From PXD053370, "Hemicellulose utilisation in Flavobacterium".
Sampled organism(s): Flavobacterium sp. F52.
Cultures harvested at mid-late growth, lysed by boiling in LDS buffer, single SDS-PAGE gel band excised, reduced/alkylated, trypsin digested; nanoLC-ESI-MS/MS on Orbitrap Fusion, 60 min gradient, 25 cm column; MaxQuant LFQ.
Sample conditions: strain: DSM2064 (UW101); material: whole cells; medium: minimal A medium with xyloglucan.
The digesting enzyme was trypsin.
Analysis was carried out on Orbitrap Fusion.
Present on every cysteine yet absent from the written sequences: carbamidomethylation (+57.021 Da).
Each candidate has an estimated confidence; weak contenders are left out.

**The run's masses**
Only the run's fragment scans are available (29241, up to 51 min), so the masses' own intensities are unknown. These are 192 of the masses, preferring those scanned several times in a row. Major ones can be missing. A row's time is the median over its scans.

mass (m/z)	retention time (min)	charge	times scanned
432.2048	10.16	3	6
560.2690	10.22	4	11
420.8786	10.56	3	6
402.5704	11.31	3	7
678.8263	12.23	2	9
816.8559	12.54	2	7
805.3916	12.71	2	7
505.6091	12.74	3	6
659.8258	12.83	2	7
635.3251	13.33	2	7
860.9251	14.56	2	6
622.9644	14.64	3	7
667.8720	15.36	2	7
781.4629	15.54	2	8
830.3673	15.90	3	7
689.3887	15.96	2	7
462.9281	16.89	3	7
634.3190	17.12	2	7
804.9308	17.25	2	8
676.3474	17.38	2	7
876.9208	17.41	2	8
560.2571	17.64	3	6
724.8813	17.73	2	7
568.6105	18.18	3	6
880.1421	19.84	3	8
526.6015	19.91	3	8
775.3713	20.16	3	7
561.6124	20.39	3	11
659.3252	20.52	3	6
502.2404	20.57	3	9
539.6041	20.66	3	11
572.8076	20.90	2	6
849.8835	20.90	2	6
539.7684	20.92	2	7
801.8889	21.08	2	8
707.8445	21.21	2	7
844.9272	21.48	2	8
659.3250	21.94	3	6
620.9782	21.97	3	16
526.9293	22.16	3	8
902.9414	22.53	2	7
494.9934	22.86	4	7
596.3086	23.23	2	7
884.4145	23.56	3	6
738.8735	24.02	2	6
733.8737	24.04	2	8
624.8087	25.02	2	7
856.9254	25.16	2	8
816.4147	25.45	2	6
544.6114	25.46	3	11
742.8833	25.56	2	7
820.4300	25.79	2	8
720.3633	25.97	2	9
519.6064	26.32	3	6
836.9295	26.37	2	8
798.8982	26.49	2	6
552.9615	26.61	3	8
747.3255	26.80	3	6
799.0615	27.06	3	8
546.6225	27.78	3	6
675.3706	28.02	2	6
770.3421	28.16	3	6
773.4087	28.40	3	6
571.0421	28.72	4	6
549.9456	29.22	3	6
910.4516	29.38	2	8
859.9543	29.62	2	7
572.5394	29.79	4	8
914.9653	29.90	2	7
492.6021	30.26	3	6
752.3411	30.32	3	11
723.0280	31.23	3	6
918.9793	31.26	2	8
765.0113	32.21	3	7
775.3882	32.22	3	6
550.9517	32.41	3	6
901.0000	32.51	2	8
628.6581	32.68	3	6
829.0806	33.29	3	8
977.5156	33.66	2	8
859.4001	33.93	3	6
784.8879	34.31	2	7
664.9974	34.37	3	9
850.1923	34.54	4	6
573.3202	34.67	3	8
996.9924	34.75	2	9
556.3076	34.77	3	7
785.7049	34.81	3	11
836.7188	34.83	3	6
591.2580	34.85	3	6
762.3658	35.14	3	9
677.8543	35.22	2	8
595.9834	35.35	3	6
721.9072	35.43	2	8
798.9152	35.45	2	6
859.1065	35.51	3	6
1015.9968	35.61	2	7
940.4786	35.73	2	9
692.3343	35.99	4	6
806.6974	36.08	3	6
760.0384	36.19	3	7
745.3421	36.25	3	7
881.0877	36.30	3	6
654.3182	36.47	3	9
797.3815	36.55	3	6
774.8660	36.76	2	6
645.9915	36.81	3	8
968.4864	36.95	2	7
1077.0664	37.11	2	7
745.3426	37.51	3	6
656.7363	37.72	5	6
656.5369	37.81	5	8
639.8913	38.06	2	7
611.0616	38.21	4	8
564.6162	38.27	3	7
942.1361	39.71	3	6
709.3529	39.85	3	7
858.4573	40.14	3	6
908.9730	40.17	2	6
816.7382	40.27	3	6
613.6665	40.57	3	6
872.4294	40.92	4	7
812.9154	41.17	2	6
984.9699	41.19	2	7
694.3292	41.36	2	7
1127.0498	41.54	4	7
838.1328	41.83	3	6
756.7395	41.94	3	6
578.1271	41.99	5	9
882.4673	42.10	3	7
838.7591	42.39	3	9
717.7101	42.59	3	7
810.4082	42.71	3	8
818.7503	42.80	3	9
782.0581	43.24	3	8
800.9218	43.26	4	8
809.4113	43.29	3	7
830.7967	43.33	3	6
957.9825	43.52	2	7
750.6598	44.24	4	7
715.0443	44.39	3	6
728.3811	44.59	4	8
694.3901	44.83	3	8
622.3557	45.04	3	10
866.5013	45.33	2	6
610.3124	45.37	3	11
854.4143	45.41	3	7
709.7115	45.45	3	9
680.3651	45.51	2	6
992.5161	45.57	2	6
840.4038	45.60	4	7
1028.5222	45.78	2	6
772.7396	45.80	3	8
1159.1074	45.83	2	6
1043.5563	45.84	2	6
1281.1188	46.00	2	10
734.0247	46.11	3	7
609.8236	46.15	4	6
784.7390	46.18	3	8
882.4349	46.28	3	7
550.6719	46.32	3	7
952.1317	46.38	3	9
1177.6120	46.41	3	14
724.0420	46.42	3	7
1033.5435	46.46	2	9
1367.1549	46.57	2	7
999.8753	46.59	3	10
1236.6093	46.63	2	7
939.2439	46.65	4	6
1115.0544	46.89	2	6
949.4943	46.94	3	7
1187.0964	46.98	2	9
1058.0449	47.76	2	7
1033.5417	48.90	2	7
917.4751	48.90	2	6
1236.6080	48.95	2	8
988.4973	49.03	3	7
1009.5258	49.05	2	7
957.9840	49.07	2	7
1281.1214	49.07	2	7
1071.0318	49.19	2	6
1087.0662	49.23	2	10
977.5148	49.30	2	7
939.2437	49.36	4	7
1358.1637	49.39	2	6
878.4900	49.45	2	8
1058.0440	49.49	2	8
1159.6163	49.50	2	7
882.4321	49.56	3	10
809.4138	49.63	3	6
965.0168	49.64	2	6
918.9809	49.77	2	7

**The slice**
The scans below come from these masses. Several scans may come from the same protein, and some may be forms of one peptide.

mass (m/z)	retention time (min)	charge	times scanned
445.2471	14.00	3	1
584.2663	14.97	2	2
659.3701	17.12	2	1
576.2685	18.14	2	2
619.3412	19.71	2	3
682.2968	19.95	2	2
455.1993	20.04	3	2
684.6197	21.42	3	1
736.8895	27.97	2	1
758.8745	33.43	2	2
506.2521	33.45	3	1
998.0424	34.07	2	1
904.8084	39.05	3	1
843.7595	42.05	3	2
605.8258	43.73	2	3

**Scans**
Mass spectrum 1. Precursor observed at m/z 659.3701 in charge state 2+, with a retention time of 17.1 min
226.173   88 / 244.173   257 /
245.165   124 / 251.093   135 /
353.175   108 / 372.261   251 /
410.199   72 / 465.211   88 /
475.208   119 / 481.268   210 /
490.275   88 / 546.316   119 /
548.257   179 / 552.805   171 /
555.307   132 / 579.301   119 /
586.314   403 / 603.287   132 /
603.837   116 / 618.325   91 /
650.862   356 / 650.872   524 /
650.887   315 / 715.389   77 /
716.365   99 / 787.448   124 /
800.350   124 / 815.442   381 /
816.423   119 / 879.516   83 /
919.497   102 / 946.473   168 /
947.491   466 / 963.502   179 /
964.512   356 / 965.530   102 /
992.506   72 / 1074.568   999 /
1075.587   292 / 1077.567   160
Annotated peaks: y3 (372.261), y9²⁺ (552.805), b10²⁺ (586.314), b5 (603.287), b6 (716.365), b7 (815.442), b8 (946.473), b9 (1074.568)
Candidates:
1. GRPYEIVMKPK (99%)
Protein: Adenosyl-chloride synthase (salL, A0AAC9GJJ1, Flavobacterium anhuiense)

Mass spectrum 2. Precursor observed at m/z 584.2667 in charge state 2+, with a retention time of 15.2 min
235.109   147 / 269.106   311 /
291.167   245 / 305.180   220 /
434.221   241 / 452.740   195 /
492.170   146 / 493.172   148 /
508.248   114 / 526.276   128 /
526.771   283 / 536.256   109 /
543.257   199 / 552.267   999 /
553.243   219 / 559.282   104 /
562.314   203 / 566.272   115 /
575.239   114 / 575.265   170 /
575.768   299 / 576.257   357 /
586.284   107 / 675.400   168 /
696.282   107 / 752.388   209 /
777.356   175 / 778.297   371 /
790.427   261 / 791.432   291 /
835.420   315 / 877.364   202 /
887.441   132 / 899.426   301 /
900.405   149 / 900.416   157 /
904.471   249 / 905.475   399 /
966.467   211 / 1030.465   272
Annotated peaks: b2 (269.106), y3 (291.167), parent-CH4SO²⁺ (552.267), parent-H2O²⁺ (575.265), y7 (752.388), b6 (778.297), b7 (877.364), y8 (899.426), b8-CH4SO (900.405), y9-CH4SO (966.467), y9 (1030.465)
Candidates:
1. HMM(ox)FTNVSGK (99%)
Protein: Protein YceI (yceI_1, A0AAC9GH56, Flavobacterium anhuiense)
Looks chimeric with: DFNDIKETGK, 2+, precursor 583.79. Ions: y3 (305.180), y4 (434.221), b4 (492.170), y5 (562.314), y6 (675.400), y7 (790.427), y8 (904.471)

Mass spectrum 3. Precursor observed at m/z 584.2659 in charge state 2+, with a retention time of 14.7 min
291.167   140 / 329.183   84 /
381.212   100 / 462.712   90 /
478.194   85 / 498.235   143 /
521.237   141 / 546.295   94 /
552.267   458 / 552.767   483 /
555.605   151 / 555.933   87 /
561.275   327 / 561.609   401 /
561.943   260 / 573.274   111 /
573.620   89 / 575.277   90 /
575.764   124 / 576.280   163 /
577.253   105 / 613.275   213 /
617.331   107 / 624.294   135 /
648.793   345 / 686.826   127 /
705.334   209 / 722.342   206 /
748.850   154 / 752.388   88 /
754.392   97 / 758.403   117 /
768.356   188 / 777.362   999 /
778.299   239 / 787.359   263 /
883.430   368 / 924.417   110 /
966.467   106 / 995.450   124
The same precursor as scan 2 and at about the same time. A modification may sit on another residue here, which would move the fragments between the two sites. The peaks in common include scan 2's b6, y3 and y7.
Annotated peaks: y3 (291.167), parent-CH4SO²⁺ (552.267), parent-CH4SO²⁺ iso1 (552.767), parent-NH3²⁺ (575.764), y7 (752.388), b6 (778.299), y8 (883.430), y9-CH4SO (966.467)
Candidates:
1. HM(ox)MFTNVSGK (90%)
Protein: Protein YceI (yceI_1, A0AAC9GH56, Flavobacterium anhuiense)
Looks chimeric with: AKGSIATEAHYQDAYK, 3+, precursor 584.95. Ions: y3 (381.212), y5 (624.294), b8 (758.403), y6 (787.359), y7 (924.417)

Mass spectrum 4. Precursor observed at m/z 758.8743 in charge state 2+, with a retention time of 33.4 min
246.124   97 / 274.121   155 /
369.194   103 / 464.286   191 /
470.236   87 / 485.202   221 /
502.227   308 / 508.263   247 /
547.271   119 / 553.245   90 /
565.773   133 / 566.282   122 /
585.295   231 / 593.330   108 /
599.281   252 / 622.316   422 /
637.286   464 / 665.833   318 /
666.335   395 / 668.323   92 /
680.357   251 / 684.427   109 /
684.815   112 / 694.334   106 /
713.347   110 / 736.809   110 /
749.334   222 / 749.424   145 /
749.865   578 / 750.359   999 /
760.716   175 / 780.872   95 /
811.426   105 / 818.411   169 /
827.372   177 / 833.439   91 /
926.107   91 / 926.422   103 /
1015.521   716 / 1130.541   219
Annotated peaks: a2 (246.124), b2 (274.121), b3-H2O (369.194), y4 (464.286), b4 (502.227), y9²⁺ (508.263), y10²⁺ (565.773), y5 (593.330), b5 (599.281), y11²⁺ (622.316), y12²⁺ (665.833), y12²⁺ iso1 (666.335), y6 (680.357), parent-H2O²⁺ (749.865), parent-NH3²⁺ (750.359), y9 (1015.521), y10 (1130.541)
Candidates:
1. WSIDPTHSEIGFK (99%)
Protein: Protein YceI (yceI_1, A0AAC9GH56, Flavobacterium anhuiense)

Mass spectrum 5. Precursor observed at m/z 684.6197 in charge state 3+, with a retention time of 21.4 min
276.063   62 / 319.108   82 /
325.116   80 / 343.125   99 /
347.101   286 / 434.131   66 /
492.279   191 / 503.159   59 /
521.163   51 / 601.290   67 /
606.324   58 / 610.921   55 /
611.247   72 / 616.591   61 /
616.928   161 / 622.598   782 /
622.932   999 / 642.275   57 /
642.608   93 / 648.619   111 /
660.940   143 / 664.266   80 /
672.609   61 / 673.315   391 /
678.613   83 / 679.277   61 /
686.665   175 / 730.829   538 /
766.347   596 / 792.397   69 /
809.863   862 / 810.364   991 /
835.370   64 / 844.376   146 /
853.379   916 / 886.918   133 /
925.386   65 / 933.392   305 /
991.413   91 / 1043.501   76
Annotated peaks: int. DC (276.063), a3 (319.108), b3 (347.101), b4 (434.131), y4 (492.279), b5-H2O (503.159), b5 (521.163), y11²⁺ (601.290), y5 (606.324), y18³⁺ (622.598), y18³⁺ iso1 (622.932), y19³⁺ (660.940), y13²⁺ (673.315), parent-H2O³⁺ (678.613), y14²⁺ (730.829), y15²⁺ (766.347), y6 (792.397), y16²⁺ (809.863), y16²⁺ iso1 (810.364), y17-H2O²⁺ (844.376), y17²⁺ (853.379), y18²⁺ (933.392), y9 (1043.501)
Candidates:
1. ADCSSADGSSAGGHWNPTFK (99%)
Protein: Superoxide dismutase [Cu-Zn] (sodC, A0AAC9GJ23, Flavobacterium anhuiense)

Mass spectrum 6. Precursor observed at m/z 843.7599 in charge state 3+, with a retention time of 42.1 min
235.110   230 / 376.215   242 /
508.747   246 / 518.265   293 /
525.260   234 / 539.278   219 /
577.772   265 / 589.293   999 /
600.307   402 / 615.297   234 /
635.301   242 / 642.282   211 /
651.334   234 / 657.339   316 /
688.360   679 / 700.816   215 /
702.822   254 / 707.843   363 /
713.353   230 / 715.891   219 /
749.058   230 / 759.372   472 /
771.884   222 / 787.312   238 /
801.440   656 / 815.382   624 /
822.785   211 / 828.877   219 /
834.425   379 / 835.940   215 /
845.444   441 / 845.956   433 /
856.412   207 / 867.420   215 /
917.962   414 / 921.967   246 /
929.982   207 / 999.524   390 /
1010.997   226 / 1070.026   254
Annotated peaks: b4-H2O²⁺ (235.110), b10-H2O²⁺ (577.772), y5 (589.293), b5 (600.307), y6 (688.360), b12²⁺ (707.843), y7 (801.440), b15²⁺ (815.382), b16-NH3²⁺ (856.412), b19²⁺ (999.524)
Candidates:
1. KDWGLNWNSALETGGVLVGEEVR (90%)
Protein: Protein YceI (yceI_1, A0AAC9GH56, Flavobacterium anhuiense)

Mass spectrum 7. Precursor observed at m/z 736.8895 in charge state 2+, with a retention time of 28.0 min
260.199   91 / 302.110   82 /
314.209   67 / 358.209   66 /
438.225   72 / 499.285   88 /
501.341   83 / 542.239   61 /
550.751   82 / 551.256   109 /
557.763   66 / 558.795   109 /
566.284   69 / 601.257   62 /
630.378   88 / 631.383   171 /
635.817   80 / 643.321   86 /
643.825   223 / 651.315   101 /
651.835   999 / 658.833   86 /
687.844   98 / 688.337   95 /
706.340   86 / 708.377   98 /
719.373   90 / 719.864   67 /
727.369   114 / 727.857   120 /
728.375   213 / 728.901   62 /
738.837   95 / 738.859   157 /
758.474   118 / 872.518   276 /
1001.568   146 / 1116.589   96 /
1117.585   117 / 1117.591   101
Annotated peaks: y2 (260.199), int. WD (302.110), int. KEQL (499.285), y4 (501.341), b9-NH3²⁺ (542.239), b9²⁺ (550.751), b9²⁺ iso1 (551.256), y9²⁺ (558.795), b5 (601.257), y5 (630.378), y10-NH3²⁺ (643.321), y10²⁺ (651.835), y11²⁺ (708.377), parent-NH3²⁺ (728.375), y6 (758.474), y7 (872.518), y8 (1001.568), y9 (1116.589), y9 iso1 (1117.585), y9 iso1 (1117.591)
Candidates:
1. GIWDENKEQLIK (99%)

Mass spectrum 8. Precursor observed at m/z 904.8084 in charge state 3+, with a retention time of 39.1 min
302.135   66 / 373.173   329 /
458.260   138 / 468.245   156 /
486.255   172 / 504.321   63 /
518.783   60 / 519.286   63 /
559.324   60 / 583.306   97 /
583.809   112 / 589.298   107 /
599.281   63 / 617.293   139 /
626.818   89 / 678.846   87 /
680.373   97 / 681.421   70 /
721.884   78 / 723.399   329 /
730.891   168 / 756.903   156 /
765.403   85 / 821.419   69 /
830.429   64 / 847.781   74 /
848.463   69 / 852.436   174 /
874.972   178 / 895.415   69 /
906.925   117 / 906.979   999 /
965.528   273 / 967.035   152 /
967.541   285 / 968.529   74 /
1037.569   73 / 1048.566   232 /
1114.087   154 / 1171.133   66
Annotated peaks: b3 (302.135), b4 (373.173), a5 (458.260), b5-H2O (468.245), b5 (486.255), y9²⁺ (518.783), y9²⁺ iso1 (519.286), y10²⁺ (583.306), y10²⁺ iso1 (583.809), a6 (589.298), b6-H2O (599.281), b6 (617.293), y11²⁺ (626.818), b13²⁺ (680.373), b14-H2O²⁺ (721.884), y6 (723.399), b14²⁺ (730.891), b15-H2O²⁺ (765.403), b16-NH3²⁺ (830.429), y7 (852.436), y8 (965.528), y18²⁺ (967.035), y18²⁺ iso1 (967.541), y19²⁺ (1048.566), y20²⁺ (1114.087)
Candidates:
1. TAEALMYGKPILATSEALEGYDIKK (99%)

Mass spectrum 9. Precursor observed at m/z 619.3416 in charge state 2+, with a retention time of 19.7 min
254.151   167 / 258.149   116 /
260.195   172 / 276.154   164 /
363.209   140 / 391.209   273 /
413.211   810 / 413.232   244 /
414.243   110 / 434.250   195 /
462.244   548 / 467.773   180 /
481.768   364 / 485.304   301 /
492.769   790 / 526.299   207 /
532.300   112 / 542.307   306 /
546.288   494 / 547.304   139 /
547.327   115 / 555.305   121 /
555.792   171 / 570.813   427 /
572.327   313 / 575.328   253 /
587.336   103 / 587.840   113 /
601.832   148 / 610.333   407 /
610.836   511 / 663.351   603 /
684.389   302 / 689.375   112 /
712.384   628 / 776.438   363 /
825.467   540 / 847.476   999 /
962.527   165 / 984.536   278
Annotated peaks: b3 (254.151), y2 (276.154), b4 (391.209), y3 (413.211), a5 (434.250), b5 (462.244), b9²⁺ (481.768), y8²⁺ (492.769), y4 (526.299), y9²⁺ (542.307), b10²⁺ (546.288), y10²⁺ (570.813), b6 (575.328), parent-H2O²⁺ (610.333), parent-NH3²⁺ (610.836), y5 (663.351), a7 (684.389), b7 (712.384), y6 (776.438), b8 (825.467), y7 (847.476), b9 (962.527), y8 (984.536)
Candidates:
1. PGVHAIHIHEK (99%)
Protein: Superoxide dismutase [Cu-Zn] (sodC, A0AAC9GJ23, Flavobacterium anhuiense)

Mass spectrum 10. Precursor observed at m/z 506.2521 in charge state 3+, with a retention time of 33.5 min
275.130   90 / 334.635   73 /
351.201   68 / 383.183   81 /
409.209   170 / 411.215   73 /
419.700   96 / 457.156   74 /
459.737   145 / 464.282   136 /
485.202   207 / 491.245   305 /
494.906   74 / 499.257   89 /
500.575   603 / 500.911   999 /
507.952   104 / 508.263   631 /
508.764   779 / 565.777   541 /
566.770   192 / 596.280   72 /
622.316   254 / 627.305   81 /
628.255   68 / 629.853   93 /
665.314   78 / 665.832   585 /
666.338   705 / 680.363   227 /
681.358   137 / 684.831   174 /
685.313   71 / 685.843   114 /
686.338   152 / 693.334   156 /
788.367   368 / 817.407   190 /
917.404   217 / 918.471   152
The same neutral mass as scan 4, in a different charge state and at about the same time. Shared peaks include scan 4's y4, y6, y9²⁺, y10²⁺, y11²⁺ and y12²⁺.
Annotated peaks: y3 (351.201), y7²⁺ (409.209), y8²⁺ (459.737), y4 (464.282), y9-H2O²⁺ (499.257), parent-NH3³⁺ (500.575), parent-NH3³⁺ iso1 (500.911), y9²⁺ (508.263), y9²⁺ iso1 (508.764), y10²⁺ (565.777), y11²⁺ (622.316), y12²⁺ (665.832), y12²⁺ iso1 (666.338), y6 (680.363), y7 (817.407), y8 (918.471)
Candidates:
1. WSIDPTHSEIGFK (99%)
Protein: Protein YceI (yceI_1, A0AAC9GH56, Flavobacterium anhuiense)

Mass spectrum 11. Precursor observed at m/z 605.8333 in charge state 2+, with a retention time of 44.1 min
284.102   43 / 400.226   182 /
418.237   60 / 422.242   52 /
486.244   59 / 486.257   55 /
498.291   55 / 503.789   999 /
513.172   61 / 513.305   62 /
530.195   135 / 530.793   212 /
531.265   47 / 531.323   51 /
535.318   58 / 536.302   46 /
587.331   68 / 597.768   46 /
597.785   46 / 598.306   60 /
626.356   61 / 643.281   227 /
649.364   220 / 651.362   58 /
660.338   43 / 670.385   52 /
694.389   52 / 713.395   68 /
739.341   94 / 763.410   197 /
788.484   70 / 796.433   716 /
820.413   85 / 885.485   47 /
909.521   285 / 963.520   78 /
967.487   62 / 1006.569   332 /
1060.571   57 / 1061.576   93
Annotated peaks: y4 (422.242), y9²⁺ (503.789), y5 (535.318), y6 (649.364), y7 (796.433), y8 (909.521), y9 (1006.569)
Candidates:
1. GFPLFNLGAFK (99%)

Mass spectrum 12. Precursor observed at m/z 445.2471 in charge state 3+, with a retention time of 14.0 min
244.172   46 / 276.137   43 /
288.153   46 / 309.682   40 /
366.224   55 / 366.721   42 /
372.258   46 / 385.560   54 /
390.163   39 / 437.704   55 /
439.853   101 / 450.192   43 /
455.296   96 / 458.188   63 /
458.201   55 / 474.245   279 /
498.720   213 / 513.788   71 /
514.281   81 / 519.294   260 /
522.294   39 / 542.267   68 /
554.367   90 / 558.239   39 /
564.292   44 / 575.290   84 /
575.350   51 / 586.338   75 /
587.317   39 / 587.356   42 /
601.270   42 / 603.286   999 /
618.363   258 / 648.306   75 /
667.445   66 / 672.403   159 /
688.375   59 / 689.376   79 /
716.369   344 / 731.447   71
Relative to scan 1, the neutral mass is about 15.99 Da heavier. The peaks in common include scan 1's b5, b6 and y3.
Annotated peaks: int. M(ox)K (276.137), y5²⁺ (309.682), y6²⁺ (366.224), y3 (372.258), int. PYE (390.163), y4-CH4SO (455.296), b4 (474.245), y4 (519.294), y5-CH4SO (554.367), a5 (575.290), b5 (603.286), y5 (618.363), y6-CH4SO (667.445), a6 (688.375), b6 (716.369), y6 (731.447)
Candidates:
1. GRPYEIVM(ox)KPK (99%)
Protein: Adenosyl-chloride synthase (salL, A0AAC9GJJ1, Flavobacterium anhuiense)

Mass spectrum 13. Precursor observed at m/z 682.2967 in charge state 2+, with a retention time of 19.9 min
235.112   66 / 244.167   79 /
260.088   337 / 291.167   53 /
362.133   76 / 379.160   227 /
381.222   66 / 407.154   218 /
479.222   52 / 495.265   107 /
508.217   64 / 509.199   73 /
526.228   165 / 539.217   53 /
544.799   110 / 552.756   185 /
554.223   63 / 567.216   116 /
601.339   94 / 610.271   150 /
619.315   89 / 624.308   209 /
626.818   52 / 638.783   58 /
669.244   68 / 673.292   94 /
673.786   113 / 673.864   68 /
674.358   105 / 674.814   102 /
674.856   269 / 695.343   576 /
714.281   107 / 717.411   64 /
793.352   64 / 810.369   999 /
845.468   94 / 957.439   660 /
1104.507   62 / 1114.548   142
Annotated peaks: y2 (244.167), b3 (260.088), a4 (379.160), y3 (381.222), b4 (407.154), y8²⁺ (479.222), y4 (495.265), a5 (526.228), y9²⁺ (552.756), b5 (554.223), y10²⁺ (610.271), y5 (624.308), y11²⁺ (638.783), b6 (669.244), parent-H2O²⁺ (673.292), parent-NH3²⁺ (673.786), y6 (695.343), y7-NH3 (793.352), y7 (810.369), y8 (957.439), y9 (1104.507)
Candidates:
1. SGDFFDAENHPK (99%)
Protein: Protein YceI (yceI_1, A0AAC9GH56, Flavobacterium anhuiense)

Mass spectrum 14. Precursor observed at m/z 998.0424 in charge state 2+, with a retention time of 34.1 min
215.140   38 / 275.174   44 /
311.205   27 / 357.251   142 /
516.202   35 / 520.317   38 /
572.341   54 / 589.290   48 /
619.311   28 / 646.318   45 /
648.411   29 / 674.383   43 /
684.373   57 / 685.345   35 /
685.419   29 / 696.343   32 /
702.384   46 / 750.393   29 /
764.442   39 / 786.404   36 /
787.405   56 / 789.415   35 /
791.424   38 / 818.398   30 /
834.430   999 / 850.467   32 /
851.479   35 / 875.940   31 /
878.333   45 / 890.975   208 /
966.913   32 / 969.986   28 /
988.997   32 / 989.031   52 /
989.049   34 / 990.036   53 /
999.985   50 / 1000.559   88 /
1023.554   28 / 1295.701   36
Annotated peaks: b2 (215.140), y3 (357.251), y4 (520.317), int. PNYSAI (646.318), y5 (648.411), b6-H2O (684.373), b6-NH3 (685.345), b6 (702.384), b7 (789.415), y15²⁺ (834.430), y7 (850.467), y16²⁺ (890.975), parent-H2O²⁺ (989.031)
Candidates:
1. TILPNYSAIATSDKYPIK (90%)
Protein: Adenosyl-chloride synthase (salL, A0AAC9GJJ1, Flavobacterium anhuiense)

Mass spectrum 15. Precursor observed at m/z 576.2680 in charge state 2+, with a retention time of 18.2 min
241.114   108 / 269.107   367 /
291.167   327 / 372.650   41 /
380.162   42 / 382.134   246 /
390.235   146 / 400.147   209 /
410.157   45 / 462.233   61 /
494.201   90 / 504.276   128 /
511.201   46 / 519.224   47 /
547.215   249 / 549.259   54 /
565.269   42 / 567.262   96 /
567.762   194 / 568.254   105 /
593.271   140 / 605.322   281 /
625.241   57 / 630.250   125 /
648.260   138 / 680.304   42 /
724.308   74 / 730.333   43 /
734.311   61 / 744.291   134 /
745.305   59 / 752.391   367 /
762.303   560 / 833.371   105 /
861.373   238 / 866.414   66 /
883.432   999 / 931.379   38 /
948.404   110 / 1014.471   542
Compared with scan 3, this peptide measures about 16.00 Da lighter. Recurring here: scan 3's y3, y7 and y8. Shifted by that mass: that scan's b6 to 762.303.
Annotated peaks: a2 (241.114), b2 (269.107), y3 (291.167), b6-H2O²⁺ (372.650), int. MFT (380.162), b3-H2O (382.134), y4 (390.235), b3 (400.147), int. MMF (410.157), int. FTNV (462.233), int. MFTN (494.201), y5 (504.276), int. MMFT (511.201), b4 (547.215), parent-H2O²⁺ (567.262), y6 (605.322), b5-H2O (630.250), b5 (648.260), a6 (734.311), b6-H2O (744.291), y7 (752.391), b6 (762.303), b7 (861.373), y8-NH3 (866.414), y8 (883.432), b8-NH3 (931.379), b8 (948.404), y9 (1014.471)
Candidates:
1. HMMFTNVSGK (99%)
Protein: Protein YceI (yceI_1, A0AAC9GH56, Flavobacterium anhuiense)

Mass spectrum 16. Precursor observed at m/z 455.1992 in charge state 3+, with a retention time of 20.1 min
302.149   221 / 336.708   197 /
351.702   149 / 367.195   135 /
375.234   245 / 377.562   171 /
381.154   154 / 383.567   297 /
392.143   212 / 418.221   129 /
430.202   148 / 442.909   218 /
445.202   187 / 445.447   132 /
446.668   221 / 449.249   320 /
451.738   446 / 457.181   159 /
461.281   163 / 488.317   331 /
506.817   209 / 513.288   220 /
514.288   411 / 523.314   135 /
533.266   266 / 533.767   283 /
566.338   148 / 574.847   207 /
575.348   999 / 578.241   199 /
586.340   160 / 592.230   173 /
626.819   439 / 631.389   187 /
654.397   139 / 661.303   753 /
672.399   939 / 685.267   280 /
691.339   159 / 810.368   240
Annotated peaks: y7 (810.368)
Candidates:
1. SGDFFDAENHPK (60%)
Protein: Protein YceI (yceI_1, A0AAC9GH56, Flavobacterium anhuiense), if the peptide is right

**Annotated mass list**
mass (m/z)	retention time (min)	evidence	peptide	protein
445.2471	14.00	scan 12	GRPYEIVM(ox)KPK	salL
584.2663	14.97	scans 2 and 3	HMM(ox)FTNVSGK	Protein YceI (A0AAC9GH56)
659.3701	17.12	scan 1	GRPYEIVMKPK	salL
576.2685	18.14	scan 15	HMMFTNVSGK	Protein YceI (A0AAC9GH56)
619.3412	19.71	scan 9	PGVHAIHIHEK	sodC
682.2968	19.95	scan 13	SGDFFDAENHPK	Protein YceI (A0AAC9GH56)
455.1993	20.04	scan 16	SGDFFDAENHPK (uncertain)	Protein YceI (A0AAC9GH56), if the peptide is right
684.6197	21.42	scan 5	ADCSSADGSSAGGHWNPTFK	sodC
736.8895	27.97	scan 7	GIWDENKEQLIK	-
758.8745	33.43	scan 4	WSIDPTHSEIGFK	Protein YceI (A0AAC9GH56)
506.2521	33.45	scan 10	WSIDPTHSEIGFK	Protein YceI (A0AAC9GH56)
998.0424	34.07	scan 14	TILPNYSAIATSDKYPIK	salL
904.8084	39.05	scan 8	TAEALMYGKPILATSEALEGYDIKK	-
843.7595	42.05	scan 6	KDWGLNWNSALETGGVLVGEEVR	Protein YceI (A0AAC9GH56)
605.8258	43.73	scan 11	GFPLFNLGAFK	-

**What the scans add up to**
- Scans 1, 12 and 14: 2 peptides of Adenosyl-chloride synthase (salL, A0AAC9GJJ1, Flavobacterium anhuiense). These scans cover residues 196-206 and 210-227 of its 275 residues.
- Scans 2, 3, 4, 6, 10, 13 and 15: 4 peptides of Protein YceI (yceI_1, A0AAC9GH56, Flavobacterium anhuiense). These scans cover residues 6-18, 21-30, 72-83 and 144-166 of its 177 residues. Scan 16 may belong here too.
- Scans 5 and 9: 2 peptides of Superoxide dismutase [Cu-Zn] (sodC, A0AAC9GJ23, Flavobacterium anhuiense). These scans cover residues 66-96 of its 175 residues.